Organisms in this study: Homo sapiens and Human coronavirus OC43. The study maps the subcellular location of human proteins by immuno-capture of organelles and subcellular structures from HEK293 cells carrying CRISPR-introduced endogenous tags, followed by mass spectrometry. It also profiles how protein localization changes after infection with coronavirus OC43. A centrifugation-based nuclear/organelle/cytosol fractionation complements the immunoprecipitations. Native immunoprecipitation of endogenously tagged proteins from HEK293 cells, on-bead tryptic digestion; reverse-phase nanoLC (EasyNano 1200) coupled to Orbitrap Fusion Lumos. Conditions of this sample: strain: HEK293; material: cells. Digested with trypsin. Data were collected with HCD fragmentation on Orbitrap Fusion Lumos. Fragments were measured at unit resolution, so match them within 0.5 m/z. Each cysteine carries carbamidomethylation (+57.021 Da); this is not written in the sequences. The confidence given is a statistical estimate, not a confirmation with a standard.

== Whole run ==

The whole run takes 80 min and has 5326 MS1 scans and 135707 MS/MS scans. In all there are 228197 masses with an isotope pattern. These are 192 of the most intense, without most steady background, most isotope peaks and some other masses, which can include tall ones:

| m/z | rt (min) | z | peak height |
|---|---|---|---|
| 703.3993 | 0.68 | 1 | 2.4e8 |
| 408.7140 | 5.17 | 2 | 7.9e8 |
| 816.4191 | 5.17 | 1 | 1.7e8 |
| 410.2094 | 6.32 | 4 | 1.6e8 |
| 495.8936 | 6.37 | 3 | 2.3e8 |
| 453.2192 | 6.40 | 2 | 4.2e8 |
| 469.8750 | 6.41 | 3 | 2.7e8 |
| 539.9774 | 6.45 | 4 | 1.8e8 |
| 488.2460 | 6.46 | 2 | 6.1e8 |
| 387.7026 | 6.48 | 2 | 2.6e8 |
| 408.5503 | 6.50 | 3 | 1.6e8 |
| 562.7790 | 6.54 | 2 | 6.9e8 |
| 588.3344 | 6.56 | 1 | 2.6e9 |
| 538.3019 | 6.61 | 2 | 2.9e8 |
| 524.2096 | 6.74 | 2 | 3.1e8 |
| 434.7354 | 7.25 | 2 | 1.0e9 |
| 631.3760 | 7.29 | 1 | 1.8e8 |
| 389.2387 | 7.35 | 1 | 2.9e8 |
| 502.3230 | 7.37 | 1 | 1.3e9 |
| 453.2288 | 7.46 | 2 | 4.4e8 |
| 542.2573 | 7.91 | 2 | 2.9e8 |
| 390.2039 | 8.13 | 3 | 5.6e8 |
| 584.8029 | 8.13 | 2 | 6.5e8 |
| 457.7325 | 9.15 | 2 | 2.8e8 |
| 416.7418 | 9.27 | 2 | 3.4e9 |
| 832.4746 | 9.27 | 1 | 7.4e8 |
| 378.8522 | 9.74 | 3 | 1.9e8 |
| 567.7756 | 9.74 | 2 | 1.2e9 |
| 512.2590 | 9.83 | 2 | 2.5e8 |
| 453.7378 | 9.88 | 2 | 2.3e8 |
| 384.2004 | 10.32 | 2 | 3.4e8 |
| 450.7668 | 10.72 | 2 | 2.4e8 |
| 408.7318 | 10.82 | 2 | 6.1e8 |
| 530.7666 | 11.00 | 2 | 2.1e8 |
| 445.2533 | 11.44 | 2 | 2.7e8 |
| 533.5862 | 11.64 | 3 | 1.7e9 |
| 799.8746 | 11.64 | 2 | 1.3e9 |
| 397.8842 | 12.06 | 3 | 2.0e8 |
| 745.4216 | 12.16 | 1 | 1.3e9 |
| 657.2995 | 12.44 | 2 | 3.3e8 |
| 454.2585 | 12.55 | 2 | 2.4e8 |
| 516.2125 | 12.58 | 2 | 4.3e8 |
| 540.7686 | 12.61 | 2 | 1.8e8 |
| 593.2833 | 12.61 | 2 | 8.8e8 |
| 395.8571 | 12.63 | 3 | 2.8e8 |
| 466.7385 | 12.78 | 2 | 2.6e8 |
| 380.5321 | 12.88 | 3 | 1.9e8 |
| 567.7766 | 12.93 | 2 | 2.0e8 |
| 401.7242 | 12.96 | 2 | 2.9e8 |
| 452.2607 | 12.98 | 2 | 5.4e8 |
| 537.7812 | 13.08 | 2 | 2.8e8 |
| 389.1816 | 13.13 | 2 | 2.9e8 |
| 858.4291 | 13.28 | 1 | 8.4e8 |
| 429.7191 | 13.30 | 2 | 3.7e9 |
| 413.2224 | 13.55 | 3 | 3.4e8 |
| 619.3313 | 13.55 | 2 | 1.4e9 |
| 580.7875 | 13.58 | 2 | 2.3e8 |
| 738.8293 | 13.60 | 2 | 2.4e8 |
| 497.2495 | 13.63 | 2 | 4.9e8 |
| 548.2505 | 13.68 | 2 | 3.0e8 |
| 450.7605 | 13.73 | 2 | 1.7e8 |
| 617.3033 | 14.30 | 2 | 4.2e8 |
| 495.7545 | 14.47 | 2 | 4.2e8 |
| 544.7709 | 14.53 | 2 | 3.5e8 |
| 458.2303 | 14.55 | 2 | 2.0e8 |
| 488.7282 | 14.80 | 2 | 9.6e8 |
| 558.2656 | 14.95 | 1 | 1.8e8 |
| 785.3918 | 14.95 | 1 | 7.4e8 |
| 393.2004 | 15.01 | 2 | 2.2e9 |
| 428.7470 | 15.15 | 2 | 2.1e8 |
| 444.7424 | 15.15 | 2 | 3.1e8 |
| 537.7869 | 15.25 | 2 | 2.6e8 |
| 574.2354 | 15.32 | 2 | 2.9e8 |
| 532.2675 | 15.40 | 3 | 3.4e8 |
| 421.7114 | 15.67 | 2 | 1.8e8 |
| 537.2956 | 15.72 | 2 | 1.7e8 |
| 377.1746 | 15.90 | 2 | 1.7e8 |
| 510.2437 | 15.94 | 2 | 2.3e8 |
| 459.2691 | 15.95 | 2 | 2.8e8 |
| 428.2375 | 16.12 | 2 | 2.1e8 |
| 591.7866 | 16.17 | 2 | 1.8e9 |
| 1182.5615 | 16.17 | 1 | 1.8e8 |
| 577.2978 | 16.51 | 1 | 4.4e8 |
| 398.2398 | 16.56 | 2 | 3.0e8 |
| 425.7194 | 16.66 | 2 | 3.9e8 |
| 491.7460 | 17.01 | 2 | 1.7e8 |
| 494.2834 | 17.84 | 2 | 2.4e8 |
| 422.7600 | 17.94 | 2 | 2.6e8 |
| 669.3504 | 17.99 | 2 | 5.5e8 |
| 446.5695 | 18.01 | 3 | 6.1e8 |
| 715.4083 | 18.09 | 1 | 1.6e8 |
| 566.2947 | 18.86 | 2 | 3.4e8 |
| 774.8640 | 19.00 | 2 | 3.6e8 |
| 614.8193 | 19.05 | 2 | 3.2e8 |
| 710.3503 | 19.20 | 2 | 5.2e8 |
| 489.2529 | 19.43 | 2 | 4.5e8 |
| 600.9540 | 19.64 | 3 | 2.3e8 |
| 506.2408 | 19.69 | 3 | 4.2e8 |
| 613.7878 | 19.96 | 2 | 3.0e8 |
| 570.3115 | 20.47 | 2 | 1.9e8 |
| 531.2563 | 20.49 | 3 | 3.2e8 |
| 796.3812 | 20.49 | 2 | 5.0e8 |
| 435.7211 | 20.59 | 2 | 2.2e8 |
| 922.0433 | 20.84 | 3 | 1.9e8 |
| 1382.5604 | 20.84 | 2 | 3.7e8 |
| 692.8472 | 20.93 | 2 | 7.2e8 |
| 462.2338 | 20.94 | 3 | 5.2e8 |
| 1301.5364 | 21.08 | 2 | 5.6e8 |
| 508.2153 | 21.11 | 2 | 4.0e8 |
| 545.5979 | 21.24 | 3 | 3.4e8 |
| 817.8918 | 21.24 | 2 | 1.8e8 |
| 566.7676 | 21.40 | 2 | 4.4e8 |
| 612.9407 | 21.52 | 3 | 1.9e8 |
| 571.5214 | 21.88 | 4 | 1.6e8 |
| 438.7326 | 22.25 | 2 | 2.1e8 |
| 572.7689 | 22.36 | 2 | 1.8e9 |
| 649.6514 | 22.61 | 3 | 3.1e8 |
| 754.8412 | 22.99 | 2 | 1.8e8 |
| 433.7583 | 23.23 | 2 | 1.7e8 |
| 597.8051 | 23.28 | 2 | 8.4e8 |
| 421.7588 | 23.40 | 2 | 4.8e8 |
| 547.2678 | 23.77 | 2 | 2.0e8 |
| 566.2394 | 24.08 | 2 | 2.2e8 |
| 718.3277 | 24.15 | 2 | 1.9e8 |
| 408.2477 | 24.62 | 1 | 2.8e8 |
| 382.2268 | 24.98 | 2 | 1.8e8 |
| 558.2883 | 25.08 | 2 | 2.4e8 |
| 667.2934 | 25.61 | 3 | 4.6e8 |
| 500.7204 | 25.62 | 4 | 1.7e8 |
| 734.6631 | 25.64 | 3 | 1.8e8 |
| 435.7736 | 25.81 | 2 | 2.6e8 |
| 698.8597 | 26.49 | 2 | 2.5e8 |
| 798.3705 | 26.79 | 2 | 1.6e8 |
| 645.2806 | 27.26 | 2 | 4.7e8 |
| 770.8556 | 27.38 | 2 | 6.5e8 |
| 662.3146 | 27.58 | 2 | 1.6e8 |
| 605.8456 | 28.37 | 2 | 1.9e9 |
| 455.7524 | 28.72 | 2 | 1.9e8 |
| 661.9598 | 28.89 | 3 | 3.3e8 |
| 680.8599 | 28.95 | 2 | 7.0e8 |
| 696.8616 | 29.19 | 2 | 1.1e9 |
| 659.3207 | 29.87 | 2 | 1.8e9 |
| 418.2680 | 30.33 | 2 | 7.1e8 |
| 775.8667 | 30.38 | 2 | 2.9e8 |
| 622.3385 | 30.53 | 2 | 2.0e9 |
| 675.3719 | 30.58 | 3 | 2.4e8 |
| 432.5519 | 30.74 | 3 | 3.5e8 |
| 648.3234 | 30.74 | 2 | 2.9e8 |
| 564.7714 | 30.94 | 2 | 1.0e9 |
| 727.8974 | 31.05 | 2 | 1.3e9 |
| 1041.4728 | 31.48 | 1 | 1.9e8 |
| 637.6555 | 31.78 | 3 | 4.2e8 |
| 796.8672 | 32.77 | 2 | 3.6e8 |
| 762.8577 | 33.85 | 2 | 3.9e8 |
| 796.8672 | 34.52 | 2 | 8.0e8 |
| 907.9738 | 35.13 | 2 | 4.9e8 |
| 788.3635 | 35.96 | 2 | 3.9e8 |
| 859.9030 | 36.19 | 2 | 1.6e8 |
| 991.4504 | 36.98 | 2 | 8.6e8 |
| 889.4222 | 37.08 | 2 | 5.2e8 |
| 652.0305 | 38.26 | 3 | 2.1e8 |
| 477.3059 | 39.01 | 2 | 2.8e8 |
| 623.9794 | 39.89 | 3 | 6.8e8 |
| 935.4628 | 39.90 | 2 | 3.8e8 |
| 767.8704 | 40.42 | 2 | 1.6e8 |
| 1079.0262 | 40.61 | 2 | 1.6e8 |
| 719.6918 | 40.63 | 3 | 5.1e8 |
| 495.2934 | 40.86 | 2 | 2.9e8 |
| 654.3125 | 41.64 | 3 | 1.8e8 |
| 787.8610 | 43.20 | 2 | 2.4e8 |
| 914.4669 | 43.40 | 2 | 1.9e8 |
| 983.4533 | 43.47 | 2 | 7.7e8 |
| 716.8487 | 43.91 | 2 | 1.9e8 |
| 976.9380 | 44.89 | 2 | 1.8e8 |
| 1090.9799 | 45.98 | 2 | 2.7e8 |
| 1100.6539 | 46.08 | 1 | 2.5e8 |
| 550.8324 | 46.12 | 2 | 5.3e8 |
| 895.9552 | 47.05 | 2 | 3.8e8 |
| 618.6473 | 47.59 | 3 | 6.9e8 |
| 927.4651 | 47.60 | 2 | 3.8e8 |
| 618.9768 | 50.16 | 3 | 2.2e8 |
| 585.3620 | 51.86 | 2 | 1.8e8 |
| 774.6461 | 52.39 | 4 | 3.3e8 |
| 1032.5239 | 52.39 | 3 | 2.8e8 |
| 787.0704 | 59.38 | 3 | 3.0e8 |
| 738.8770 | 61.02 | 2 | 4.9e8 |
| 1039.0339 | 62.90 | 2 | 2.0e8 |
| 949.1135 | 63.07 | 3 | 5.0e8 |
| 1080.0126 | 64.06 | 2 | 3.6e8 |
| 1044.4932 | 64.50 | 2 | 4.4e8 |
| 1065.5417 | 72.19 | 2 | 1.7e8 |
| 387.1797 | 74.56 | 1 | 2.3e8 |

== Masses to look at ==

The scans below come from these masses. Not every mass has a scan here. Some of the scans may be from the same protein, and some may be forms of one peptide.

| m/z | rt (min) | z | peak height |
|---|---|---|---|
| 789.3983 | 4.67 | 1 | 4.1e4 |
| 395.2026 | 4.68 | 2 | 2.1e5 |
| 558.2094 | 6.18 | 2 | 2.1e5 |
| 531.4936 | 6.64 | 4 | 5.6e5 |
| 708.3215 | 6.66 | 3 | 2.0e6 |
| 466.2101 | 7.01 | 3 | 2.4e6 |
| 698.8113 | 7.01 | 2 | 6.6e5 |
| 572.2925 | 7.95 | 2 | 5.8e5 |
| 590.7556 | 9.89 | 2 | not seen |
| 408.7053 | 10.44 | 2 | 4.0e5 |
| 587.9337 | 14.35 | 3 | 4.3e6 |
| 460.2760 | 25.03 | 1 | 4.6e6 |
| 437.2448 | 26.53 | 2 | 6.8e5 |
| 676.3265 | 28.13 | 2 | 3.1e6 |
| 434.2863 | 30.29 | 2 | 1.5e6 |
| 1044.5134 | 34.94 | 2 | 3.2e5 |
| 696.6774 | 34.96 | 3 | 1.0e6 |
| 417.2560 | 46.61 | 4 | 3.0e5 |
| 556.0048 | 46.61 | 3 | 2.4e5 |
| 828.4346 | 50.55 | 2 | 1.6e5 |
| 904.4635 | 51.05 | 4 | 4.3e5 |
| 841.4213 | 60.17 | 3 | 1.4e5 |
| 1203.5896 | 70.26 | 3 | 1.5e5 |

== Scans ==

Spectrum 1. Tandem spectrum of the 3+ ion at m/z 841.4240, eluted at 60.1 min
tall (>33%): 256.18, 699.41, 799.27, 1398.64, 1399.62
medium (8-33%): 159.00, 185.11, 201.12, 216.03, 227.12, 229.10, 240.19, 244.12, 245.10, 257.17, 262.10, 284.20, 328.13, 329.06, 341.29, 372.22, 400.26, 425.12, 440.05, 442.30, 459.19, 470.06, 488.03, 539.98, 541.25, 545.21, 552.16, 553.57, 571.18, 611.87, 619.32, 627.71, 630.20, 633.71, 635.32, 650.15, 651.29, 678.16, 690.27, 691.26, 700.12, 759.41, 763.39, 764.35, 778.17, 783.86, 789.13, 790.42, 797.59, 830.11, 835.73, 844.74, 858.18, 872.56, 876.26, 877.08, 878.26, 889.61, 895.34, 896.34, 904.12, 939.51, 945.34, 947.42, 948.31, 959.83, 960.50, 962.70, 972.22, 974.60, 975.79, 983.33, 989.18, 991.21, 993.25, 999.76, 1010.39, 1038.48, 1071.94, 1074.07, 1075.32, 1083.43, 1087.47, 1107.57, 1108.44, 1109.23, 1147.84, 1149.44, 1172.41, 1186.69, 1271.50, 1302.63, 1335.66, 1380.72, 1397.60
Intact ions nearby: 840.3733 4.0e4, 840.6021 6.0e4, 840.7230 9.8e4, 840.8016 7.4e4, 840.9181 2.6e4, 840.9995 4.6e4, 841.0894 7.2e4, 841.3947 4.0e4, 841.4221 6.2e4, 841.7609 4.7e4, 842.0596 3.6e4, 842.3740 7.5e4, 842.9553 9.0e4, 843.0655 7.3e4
Candidate peptides: no reliable match

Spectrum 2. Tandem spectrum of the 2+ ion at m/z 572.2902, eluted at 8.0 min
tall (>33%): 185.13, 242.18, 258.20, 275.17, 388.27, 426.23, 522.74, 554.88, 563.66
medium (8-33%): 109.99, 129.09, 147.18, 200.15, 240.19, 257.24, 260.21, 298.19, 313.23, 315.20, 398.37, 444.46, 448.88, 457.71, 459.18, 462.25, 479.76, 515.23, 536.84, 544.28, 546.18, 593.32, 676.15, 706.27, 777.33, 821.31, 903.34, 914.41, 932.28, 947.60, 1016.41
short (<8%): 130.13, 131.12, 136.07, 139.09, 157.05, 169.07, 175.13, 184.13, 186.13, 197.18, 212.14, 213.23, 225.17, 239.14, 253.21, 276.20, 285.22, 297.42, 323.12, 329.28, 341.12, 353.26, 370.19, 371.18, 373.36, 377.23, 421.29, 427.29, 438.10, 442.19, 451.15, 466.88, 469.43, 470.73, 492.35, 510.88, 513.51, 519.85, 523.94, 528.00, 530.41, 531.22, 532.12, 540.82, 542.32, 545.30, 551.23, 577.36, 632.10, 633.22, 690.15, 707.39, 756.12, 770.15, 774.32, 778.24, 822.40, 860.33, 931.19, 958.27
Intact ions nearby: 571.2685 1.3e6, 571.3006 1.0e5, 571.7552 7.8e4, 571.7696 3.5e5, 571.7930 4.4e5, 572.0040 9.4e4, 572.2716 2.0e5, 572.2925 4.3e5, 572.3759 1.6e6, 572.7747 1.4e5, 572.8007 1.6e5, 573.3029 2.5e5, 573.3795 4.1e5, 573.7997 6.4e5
Candidate peptides:
#1 QTHTVDSLSR | 0.75
From: E3 ubiquitin-protein ligase UHRF1 (UHRF1, Q96T88), if the peptide is right
Annotation: 175.13 (y1), 462.25 (y4), 577.36 (y5), 676.15 (y6), 777.33 (y7), 914.41 (y8), 457.71 (y8^2), 212.14 (b2-H2O), 213.23 (b2-NH3), 451.15 (b4-NH3), 563.66 (p-H2O^2), 109.99 (Imm-H), 778.24 (y7 M+1)

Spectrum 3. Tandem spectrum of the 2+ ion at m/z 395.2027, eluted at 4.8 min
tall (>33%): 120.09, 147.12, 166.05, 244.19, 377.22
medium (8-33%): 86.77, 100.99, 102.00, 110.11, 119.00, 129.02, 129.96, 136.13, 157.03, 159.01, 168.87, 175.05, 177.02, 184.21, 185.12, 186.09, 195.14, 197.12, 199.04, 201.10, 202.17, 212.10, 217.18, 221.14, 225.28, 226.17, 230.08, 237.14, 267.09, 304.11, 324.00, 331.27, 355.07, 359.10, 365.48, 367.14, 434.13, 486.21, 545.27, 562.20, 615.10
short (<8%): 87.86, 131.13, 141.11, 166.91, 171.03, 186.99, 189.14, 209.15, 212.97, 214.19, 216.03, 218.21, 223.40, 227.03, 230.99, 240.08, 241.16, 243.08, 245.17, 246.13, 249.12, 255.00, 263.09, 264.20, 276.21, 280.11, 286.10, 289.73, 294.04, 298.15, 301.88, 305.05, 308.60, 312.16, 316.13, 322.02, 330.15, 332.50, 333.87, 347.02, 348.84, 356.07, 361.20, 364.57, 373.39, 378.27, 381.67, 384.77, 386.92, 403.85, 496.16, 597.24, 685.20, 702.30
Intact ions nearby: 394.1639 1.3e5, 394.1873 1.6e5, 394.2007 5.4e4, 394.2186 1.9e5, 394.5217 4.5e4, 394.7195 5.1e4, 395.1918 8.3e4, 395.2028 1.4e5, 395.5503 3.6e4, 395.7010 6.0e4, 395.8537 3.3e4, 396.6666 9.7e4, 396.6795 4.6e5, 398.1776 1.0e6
Candidate peptides:
#1 SSEIEPK | 0.99
From: Terminal uridylyltransferase 4 (TUT4, Q5TAX3)
Annotation: 147.12 (y1), 244.19 (y2), 486.21 (y4), 702.30 (y6), 175.05 (b2), 304.11 (b3), 129.02 (y1-H2O), 226.17 (y2-H2O), 157.03 (b2-H2O), 286.10 (b3-H2O)

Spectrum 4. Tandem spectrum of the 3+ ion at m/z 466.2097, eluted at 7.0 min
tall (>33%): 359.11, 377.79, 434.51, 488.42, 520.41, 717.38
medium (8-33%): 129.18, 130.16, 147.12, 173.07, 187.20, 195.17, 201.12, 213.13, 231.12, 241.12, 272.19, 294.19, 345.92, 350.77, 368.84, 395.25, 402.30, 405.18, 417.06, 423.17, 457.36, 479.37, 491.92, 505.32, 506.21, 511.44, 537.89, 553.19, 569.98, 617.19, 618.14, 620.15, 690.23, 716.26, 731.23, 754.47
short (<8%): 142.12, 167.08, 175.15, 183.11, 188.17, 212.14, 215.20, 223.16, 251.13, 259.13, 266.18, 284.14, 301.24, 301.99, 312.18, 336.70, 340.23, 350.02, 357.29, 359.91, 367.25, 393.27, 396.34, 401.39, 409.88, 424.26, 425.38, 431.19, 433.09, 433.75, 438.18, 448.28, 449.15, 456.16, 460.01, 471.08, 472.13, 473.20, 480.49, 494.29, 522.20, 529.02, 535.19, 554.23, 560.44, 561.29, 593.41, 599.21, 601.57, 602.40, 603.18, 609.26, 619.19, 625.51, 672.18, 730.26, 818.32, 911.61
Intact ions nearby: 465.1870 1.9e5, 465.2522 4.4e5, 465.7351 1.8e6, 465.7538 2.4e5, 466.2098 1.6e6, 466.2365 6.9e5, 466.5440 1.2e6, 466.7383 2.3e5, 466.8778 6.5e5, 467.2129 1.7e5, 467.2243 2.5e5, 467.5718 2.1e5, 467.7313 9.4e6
Candidate peptides:
#1 EEVGDLHGEM[+15.9949]HK | 0.99
From: Isoform 2 of Centrosomal protein of 170 kDa (CEP170, Q5SW79-2)
Annotation: 147.12 (y1), 284.14 (y2), 431.19 (y3), 617.19 (y5), 754.47 (y6), 377.79 (y6^2), 434.51 (y7^2), 491.92 (y8^2), 520.41 (y9^2), 569.98 (y10^2), 259.13 (b2), 129.18 (y1-H2O), 368.84 (y6-H2O^2), 241.12 (b2-H2O), 231.12 (a2), 618.14 (y5 M+1)

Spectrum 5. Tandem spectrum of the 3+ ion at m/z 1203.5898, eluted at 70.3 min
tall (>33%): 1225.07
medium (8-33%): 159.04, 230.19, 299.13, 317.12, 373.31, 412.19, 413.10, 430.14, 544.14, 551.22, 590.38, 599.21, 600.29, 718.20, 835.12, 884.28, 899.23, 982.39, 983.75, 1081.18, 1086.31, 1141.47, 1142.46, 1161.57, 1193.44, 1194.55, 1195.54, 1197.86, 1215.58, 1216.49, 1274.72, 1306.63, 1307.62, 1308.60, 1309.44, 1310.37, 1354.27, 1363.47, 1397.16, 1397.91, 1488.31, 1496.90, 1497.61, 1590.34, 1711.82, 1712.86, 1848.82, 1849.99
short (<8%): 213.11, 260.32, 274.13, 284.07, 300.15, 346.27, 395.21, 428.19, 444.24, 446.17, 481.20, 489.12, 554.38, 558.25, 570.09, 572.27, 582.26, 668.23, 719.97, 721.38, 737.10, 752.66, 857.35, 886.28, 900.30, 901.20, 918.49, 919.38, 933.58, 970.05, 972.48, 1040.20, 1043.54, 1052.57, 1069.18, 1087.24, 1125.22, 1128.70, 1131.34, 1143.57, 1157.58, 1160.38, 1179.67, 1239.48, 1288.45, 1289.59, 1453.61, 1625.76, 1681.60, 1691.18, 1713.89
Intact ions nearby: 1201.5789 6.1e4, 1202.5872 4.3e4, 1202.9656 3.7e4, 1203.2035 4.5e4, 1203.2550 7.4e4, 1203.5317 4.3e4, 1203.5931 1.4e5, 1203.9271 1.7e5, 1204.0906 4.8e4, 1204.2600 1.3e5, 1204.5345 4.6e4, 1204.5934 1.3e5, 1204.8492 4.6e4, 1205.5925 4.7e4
Candidate peptides: not identified

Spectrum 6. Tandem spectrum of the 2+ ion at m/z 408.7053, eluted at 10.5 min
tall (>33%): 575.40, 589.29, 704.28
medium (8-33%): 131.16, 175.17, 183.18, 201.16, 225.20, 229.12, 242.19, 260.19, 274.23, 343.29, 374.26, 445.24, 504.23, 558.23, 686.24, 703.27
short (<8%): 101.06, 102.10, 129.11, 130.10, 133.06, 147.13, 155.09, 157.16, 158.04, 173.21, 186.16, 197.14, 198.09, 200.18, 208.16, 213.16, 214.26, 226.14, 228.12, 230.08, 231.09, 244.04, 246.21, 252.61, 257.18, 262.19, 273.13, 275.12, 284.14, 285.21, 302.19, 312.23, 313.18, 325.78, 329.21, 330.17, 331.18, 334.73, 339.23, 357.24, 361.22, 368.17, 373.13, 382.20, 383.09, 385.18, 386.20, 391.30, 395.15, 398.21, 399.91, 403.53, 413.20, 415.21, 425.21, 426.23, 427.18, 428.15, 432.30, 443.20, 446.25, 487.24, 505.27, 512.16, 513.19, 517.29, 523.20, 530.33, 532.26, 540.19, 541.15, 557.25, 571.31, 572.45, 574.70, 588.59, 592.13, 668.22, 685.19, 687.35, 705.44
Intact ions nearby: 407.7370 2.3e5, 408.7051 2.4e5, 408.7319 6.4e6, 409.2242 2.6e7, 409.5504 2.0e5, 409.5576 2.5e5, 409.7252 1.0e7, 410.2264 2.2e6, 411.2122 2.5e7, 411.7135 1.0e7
Candidate peptides: no confident match

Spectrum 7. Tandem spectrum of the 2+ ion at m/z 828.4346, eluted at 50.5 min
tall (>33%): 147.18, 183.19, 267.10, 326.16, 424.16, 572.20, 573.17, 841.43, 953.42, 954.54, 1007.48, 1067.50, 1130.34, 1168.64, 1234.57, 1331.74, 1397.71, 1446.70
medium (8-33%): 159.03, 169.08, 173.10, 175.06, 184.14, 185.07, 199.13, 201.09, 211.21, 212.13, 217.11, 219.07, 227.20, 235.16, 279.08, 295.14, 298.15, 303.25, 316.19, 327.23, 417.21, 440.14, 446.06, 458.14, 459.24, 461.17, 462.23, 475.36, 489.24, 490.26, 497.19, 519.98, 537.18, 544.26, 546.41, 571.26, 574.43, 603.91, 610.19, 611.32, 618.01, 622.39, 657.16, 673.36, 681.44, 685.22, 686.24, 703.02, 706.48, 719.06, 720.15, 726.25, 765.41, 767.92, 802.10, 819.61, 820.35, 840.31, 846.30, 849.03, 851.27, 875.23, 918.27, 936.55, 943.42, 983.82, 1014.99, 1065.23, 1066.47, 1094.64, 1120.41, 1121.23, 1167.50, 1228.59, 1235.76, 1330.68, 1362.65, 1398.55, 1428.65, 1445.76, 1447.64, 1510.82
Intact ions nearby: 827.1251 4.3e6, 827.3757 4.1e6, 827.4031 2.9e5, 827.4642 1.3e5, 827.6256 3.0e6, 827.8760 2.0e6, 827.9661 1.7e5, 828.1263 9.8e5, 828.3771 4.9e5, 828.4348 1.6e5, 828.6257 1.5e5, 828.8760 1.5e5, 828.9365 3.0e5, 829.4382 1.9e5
Candidate peptides:
#1 PIDYTILDDIGHGVK | 0.99
From: Abl interactor 2 (ABI2, Q9NYB9)
Annotation: 147.18 (y1), 303.25 (y3), 440.14 (y4), 497.19 (y5), 610.19 (y6), 840.31 (y8), 953.42 (y9), 1066.47 (y10), 1167.50 (y11), 1330.68 (y12), 1445.76 (y13), 211.21 (b2), 326.16 (b3), 489.24 (b4), 1428.65 (y13-NH3), 572.20 (b5-H2O), 685.22 (b6-H2O), 183.19 (a2), 298.15 (a3), 461.17 (a4), 819.61 (p-H2O^2)

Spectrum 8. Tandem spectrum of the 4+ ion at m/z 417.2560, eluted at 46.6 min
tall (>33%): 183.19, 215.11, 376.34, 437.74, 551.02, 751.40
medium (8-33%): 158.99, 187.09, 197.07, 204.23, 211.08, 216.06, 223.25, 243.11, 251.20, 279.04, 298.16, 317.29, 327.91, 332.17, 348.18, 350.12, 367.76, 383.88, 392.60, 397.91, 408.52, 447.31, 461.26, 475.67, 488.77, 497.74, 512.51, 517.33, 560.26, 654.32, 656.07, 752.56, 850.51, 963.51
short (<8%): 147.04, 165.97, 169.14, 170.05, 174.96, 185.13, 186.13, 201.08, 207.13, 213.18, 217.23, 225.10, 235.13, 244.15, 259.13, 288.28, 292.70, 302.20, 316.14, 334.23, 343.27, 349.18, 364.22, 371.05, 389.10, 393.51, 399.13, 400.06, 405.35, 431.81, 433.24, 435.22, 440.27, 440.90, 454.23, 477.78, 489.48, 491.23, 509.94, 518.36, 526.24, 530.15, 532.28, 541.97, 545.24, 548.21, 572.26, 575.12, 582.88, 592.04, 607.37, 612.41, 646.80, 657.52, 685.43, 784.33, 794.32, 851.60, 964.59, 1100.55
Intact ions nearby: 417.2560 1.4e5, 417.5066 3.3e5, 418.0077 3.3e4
Candidate peptides:
#1 IEIPIHIVPHVTIGK | 0.99
From: Lys-63-specific deubiquitinase BRCC36 (BRCC3, P46736)
Annotation: 147.04 (y1), 204.23 (y2), 317.29 (y3), 517.33 (y5), 654.32 (y6), 327.91 (y6^2), 751.40 (y7), 376.34 (y7^2), 251.20 (y7^3), 850.51 (y8), 963.51 (y9), 551.02 (y10^2), 607.37 (y11^2), 656.07 (y12^2), 437.74 (y12^3), 475.67 (y13^3), 243.11 (b2), 187.09 (y2-NH3), 225.10 (b2-H2O), 435.22 (b4-H2O), 685.43 (b6-H2O), 215.11 (a2), 518.36 (y5 M+1), 752.56 (y7 M+1), 851.60 (y8 M+1), 964.59 (y9 M+1)

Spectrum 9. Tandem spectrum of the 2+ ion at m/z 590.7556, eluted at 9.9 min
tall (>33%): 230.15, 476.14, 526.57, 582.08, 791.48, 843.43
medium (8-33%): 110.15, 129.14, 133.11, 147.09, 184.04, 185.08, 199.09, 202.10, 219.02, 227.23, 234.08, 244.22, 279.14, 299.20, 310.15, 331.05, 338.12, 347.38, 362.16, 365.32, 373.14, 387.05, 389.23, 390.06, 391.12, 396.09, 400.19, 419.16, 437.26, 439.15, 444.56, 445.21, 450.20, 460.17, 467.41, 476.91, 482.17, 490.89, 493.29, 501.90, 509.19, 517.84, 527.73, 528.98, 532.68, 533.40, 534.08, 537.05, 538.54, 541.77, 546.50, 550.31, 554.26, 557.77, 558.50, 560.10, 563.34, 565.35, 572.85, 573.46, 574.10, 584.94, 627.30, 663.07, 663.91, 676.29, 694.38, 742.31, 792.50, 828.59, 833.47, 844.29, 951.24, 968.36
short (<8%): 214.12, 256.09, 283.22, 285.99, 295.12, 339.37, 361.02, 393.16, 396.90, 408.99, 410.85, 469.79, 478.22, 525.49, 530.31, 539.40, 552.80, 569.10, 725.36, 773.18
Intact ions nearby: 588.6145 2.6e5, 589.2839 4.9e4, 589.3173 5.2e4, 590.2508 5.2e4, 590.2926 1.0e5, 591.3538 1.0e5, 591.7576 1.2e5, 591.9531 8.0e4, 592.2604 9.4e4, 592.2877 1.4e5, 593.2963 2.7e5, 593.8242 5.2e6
Candidate peptides:
#1 NDCPEDFRK | 0.99
From: Terminal uridylyltransferase 4 (TUT4, Q5TAX3)
Annotation: 147.09 (y1), 450.20 (y3), 565.35 (y4), 283.22 (y4^2), 694.38 (y5), 791.48 (y6), 951.24 (y7), 476.14 (y7^2), 230.15 (b2), 390.06 (b3), 129.14 (y1-H2O), 373.14 (b3-NH3), 202.10 (a2), 362.16 (a3), 582.08 (p-H2O^2), 391.12 (b3 M+1), 792.50 (y6 M+1)

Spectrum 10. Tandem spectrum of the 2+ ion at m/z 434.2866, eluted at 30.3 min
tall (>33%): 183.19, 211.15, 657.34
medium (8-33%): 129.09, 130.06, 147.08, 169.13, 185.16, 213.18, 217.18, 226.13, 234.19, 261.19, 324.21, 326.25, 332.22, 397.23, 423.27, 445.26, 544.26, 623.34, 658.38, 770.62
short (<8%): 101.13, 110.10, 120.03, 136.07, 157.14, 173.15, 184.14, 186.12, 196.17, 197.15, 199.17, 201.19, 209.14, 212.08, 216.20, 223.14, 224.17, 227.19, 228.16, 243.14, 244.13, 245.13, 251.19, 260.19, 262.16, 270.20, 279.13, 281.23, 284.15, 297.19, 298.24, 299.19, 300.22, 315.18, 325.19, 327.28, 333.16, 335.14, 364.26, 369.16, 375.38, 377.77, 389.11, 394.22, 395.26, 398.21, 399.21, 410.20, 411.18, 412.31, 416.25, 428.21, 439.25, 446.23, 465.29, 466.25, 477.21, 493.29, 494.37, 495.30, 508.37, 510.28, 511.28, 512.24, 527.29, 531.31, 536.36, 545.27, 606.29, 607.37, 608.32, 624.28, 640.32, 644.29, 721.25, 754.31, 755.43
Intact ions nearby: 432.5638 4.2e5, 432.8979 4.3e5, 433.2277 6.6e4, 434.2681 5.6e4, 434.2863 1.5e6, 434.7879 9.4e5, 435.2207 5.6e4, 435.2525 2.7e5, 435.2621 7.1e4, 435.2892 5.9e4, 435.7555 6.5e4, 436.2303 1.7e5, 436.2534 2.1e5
Candidate peptides:
#1 PILVLANK | 0.95
From: ADP-ribosylation factor-like protein 13B (ARL13B, Q3SXY8) (or a close relative)
Annotation: 147.08 (y1), 261.19 (y2), 332.22 (y3), 445.26 (y4), 544.26 (y5), 657.34 (y6), 770.62 (y7), 211.15 (b2), 324.21 (b3), 423.27 (b4), 536.36 (b5), 129.09 (y1-H2O), 243.14 (y2-H2O), 244.13 (y2-NH3), 315.18 (y3-NH3), 428.21 (y4-NH3), 183.19 (a2), 446.23 (y4 M+1), 545.27 (y5 M+1), 658.38 (y6 M+1)

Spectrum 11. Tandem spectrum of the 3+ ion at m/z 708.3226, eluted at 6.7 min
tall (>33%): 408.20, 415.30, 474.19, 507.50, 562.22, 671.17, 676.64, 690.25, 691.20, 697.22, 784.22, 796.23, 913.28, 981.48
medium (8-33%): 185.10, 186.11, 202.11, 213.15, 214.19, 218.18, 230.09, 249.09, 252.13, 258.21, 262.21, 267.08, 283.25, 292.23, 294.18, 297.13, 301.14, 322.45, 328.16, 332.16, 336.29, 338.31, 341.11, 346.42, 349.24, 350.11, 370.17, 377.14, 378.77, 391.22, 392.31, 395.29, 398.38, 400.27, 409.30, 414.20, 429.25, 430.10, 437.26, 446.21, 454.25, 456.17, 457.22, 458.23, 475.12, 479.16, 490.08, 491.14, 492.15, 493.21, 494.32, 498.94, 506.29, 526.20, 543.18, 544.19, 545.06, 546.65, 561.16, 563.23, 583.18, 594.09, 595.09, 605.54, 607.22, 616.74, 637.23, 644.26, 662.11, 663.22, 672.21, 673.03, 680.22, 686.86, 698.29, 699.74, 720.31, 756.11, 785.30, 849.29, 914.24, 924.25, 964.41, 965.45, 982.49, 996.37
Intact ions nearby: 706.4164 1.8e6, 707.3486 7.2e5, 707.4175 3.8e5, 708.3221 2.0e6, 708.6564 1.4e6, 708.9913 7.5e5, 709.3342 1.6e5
Candidate peptides:
#1 M[+15.9949]EHEQIETQGQVNHNGQK | 0.99
From: ADP-ribosylation factor-like protein 13B (ARL13B, Q3SXY8)
Annotation: 332.16 (y3), 446.21 (y4), 583.18 (y5), 697.22 (y6), 796.23 (y7), 981.48 (y9), 491.14 (y9^2), 543.18 (b4), 671.17 (b5), 784.22 (b6), 913.28 (b7), 507.50 (b8^2), 680.22 (y6-NH3), 996.37 (b8-H2O), 672.21 (b5 M+1), 698.29 (y6 M+1), 785.30 (b6 M+1), 914.24 (b7 M+1), 982.49 (y9 M+1)

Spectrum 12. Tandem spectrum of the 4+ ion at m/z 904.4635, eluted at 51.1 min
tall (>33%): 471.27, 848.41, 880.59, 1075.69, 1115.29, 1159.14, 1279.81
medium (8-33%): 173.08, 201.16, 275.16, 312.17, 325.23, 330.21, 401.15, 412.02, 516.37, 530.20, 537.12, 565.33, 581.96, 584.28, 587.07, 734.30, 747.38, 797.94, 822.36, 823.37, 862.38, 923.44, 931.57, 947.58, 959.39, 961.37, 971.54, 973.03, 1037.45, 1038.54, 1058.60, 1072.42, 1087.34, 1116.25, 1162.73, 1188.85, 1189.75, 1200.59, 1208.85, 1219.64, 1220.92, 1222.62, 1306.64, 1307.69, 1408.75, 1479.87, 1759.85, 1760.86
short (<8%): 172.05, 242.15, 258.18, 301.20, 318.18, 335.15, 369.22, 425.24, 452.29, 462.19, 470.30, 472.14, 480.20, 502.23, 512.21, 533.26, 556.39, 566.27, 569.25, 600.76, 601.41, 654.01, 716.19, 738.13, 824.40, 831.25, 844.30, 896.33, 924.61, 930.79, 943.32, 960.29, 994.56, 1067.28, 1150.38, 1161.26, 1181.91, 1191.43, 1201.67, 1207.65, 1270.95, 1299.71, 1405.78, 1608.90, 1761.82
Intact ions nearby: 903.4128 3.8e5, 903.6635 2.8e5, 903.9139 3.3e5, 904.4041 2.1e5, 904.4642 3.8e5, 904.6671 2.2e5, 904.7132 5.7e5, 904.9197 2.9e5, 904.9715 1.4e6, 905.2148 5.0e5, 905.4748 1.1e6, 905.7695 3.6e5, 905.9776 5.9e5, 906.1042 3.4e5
Candidate peptides:
#1 AHSS[+79.9663]PASLQLGAVSPGTLTPTGVVSGPAATPTAQHLR | 0.65
#2 AHS[+79.9663]SPASLQLGAVSPGTLTPTGVVSGPAATPTAQHLR | 0.25
#3 AHSSPAS[+79.9663]LQLGAVSPGTLTPTGVVSGPAATPTAQHLR | 0.05
From: Transcriptional coactivator YAP1 (YAP1, P46937)
Annotation for the first candidate: 425.24 (y3), 822.36 (y7), 923.44 (y8), 994.56 (y9), 1162.73 (y11), 581.96 (y11^2), 1219.64 (y12), 1306.64 (y13), 654.01 (y13^2), 1405.78 (y14), 1759.85 (y18), 930.79 (y19^2), 1115.29 (y23^2), 848.41 (y27^3), 831.25 (b8), 959.39 (b9), 480.20 (b9^2), 1072.42 (b10), 537.12 (b10^2), 565.33 (b11^2), 1200.59 (b12), 600.76 (b12^2), 1299.71 (b13), 471.27 (b9-H2O^2), 516.37 (b11-H3PO4^2), 1189.75 (b25-H2O^2), 823.37 (y7 M+1), 924.61 (y8 M+1), 960.29 (b9 M+1), 1760.86 (y18 M+1)

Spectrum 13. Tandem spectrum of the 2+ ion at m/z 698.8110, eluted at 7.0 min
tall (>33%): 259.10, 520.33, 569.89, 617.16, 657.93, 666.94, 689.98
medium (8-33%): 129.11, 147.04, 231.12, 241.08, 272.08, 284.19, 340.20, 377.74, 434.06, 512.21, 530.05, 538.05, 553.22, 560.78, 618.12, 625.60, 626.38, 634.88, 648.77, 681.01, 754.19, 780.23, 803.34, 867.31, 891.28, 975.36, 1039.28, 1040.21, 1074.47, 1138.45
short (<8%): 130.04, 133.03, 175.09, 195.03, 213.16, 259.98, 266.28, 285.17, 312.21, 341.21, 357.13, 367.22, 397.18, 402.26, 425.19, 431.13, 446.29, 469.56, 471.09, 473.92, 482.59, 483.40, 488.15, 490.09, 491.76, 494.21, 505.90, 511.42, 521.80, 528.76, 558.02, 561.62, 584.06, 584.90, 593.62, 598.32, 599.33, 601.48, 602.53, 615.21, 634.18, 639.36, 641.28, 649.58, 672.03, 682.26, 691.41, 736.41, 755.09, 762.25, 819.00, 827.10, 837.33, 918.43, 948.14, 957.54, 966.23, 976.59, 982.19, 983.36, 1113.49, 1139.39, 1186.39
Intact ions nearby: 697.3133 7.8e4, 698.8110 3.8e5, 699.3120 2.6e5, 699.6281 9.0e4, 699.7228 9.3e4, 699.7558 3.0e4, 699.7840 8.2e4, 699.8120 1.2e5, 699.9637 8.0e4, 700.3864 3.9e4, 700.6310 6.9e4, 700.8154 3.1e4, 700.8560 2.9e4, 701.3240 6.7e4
The same neutral mass as scan 4, in a different charge state and at about the same time. The peaks in common include that scan's y2, y3, y5, y6, y6^2, y7^2, y9^2 and y10^2.
Candidate peptides:
#1 EEVGDLHGEM[+15.9949]HK | 0.99
From: Isoform 2 of Centrosomal protein of 170 kDa (CEP170, Q5SW79-2)
Annotation: 147.04 (y1), 284.19 (y2), 431.13 (y3), 617.16 (y5), 754.19 (y6), 377.74 (y6^2), 867.31 (y7), 434.06 (y7^2), 1039.28 (y9), 520.33 (y9^2), 1138.45 (y10), 569.89 (y10^2), 634.18 (y11^2), 259.10 (b2), 530.05 (b5), 780.23 (b7), 837.33 (b8), 966.23 (b9), 1113.49 (b10), 560.78 (y10-H2O^2), 241.08 (b2-H2O), 340.20 (b3-H2O), 397.18 (b4-H2O), 512.21 (b5-H2O), 762.25 (b7-H2O), 231.12 (a2), 615.21 (a6), 689.98 (p-H2O^2), 618.12 (y5 M+1), 755.09 (y6 M+1), 1040.21 (y9 M+1), 1139.39 (y10 M+1)

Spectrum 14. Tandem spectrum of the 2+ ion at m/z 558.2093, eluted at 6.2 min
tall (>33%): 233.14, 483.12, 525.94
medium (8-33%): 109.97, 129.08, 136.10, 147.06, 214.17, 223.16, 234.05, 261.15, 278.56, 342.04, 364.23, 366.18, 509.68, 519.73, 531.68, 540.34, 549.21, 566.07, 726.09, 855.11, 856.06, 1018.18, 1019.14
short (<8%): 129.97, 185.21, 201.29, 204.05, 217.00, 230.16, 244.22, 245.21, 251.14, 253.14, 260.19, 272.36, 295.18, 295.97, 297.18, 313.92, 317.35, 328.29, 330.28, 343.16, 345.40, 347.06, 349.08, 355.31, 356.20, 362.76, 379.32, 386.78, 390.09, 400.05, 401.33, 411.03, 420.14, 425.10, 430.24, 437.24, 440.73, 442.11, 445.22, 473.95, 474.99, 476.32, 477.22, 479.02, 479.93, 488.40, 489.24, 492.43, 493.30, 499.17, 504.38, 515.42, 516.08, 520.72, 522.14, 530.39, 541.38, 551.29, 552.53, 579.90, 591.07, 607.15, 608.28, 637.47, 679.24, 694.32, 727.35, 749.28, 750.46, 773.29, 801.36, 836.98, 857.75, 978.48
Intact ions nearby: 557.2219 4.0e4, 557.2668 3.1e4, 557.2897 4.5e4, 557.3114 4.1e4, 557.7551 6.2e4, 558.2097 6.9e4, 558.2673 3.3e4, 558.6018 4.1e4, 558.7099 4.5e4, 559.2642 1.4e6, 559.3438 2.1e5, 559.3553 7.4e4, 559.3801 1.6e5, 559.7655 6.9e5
Candidate peptides:
#1 PYECSDCGK | 0.99
From: Zinc finger protein 792 (ZNF792, Q3KQV3) (or a close relative)
Annotation: 147.06 (y1), 204.05 (y2), 479.02 (y4), 566.07 (y5), 726.09 (y6), 855.11 (y7), 1018.18 (y8), 509.68 (y8^2), 261.15 (b2), 390.09 (b3), 233.14 (a2), 549.21 (p-H2O^2), 136.10 (Imm-Y), 856.06 (y7 M+1), 1019.14 (y8 M+1)

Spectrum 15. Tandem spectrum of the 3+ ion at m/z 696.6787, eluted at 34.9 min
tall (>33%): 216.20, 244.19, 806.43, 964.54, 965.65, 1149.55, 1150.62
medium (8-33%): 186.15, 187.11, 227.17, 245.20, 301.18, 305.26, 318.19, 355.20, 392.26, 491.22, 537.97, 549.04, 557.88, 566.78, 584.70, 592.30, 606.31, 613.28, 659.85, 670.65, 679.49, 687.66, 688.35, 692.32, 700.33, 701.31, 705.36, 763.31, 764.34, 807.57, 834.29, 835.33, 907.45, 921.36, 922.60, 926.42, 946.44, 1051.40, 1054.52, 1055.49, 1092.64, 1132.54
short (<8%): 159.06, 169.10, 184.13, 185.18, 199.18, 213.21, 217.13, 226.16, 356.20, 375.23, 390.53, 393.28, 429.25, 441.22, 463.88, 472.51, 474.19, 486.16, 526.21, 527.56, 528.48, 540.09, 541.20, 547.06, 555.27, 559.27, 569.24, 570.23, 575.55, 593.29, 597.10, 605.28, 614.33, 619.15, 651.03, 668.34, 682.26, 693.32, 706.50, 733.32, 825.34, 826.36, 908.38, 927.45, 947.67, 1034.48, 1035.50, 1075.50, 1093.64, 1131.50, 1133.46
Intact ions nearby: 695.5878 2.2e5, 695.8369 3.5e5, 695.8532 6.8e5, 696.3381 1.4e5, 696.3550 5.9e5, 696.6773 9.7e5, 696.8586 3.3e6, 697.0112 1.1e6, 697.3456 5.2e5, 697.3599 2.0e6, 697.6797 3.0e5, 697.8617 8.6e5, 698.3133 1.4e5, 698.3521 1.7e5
Candidate peptides:
#1 DRVEISPEQLSAASTEAER | 0.95
From: Lys-63-specific deubiquitinase BRCC36 (BRCC3, P46736)
Annotation: 375.23 (y3), 605.28 (y5), 692.32 (y6), 763.31 (y7), 834.29 (y8), 921.36 (y9), 1034.48 (y10), 186.15 (b3^2), 613.28 (b5), 700.33 (b6), 926.42 (b8), 1054.52 (b9), 486.16 (y4-H2O), 1149.55 (b10-H2O), 244.19 (a2), 614.33 (b5 M+1), 693.32 (y6 M+1), 701.31 (b6 M+1), 764.34 (y7 M+1), 927.45 (b8 M+1), 1035.50 (y10 M+1), 1055.49 (b9 M+1), 1150.62 (b10-H2O M+1)

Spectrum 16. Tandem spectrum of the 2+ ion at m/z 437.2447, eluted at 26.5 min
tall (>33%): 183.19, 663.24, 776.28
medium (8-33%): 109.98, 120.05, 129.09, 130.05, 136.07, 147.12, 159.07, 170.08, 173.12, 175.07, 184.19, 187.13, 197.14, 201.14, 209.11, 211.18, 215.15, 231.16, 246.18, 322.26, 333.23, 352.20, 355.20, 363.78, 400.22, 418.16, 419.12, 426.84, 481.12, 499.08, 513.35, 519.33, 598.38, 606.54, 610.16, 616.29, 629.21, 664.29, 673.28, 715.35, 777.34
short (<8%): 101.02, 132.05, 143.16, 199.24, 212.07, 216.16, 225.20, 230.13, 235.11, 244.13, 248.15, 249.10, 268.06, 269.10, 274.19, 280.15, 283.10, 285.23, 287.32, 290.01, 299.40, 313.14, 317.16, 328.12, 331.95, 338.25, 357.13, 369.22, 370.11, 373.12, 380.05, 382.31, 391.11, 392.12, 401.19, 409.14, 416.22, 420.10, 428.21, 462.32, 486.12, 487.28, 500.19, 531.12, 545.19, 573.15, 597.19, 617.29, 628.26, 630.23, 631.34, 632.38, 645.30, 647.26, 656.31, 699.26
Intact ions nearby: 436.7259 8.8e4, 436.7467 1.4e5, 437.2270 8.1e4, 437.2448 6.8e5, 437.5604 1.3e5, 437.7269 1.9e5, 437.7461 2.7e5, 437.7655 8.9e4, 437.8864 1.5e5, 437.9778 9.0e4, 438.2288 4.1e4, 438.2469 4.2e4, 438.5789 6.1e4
Candidate peptides:
#1 PLGSWSVK | 0.99
From: Nucleolar protein 11 (NOL11, Q9H8H0)
Annotation: 147.12 (y1), 246.18 (y2), 333.23 (y3), 519.33 (y4), 663.24 (y6), 776.28 (y7), 211.18 (b2), 355.20 (b4), 628.26 (b6), 129.09 (y1-H2O), 130.05 (y1-NH3), 645.30 (y6-H2O), 183.19 (a2), 159.07 (Imm-W), 664.29 (y6 M+1), 777.34 (y7 M+1)

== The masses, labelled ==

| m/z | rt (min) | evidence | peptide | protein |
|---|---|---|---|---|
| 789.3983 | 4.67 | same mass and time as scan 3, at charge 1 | SSEIEPK | TUT4 |
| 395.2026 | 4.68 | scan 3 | SSEIEPK | TUT4 |
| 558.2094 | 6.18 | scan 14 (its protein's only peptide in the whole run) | PYECSDCGK | ZNF792 (or a close relative) (rests on one peptide) |
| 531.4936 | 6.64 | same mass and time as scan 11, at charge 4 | M[+15.9949]EHEQIETQGQVNHNGQK | ARL13B |
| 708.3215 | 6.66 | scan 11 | M[+15.9949]EHEQIETQGQVNHNGQK | ARL13B |
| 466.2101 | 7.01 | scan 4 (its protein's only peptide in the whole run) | EEVGDLHGEM[+15.9949]HK | CEP170 (rests on one peptide) |
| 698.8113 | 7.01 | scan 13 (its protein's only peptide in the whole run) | EEVGDLHGEM[+15.9949]HK | CEP170 (rests on one peptide) |
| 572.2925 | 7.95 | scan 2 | QTHTVDSLSR (uncertain) | UHRF1, if the peptide is right |
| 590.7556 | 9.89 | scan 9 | NDCPEDFRK | TUT4 |
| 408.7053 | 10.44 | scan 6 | unassigned | - |
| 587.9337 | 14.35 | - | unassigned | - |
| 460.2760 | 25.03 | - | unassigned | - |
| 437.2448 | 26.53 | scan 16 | PLGSWSVK | NOL11 |
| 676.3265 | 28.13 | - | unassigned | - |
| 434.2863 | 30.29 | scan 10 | PILVLANK | ARL13B (or a close relative) |
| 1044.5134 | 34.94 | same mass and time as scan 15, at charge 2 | DRVEISPEQLSAASTEAER | BRCC3 |
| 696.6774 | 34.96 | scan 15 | DRVEISPEQLSAASTEAER | BRCC3 |
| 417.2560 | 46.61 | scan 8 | IEIPIHIVPHVTIGK | BRCC3 |
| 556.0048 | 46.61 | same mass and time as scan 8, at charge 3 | IEIPIHIVPHVTIGK | BRCC3 |
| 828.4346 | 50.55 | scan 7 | PIDYTILDDIGHGVK | ABI2 |
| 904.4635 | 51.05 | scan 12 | AHSS[+79.9663]PASLQLGAVSPGTLTPTGVVSGPAATPTAQHLR (site uncertain) | YAP1 |
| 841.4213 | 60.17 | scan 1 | unassigned | - |
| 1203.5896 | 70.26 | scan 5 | unassigned | - |

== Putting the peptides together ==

- Scans 3 and 9: 2 peptides of Terminal uridylyltransferase 4 (TUT4, Q5TAX3). These scans cover residues 805-811 and 926-934 of its 1644 residues.
- Scans 8 and 15: 2 peptides of Lys-63-specific deubiquitinase BRCC36 (BRCC3, P46736). These scans cover residues 88-106 and 212-226 of its 316 residues.
- Scans 10 and 11: 2 peptides of ADP-ribosylation factor-like protein 13B (ARL13B, Q3SXY8). These scans cover residues 124-131 and 293-310 of its 428 residues. 1 of the peptides could also come from a close relative.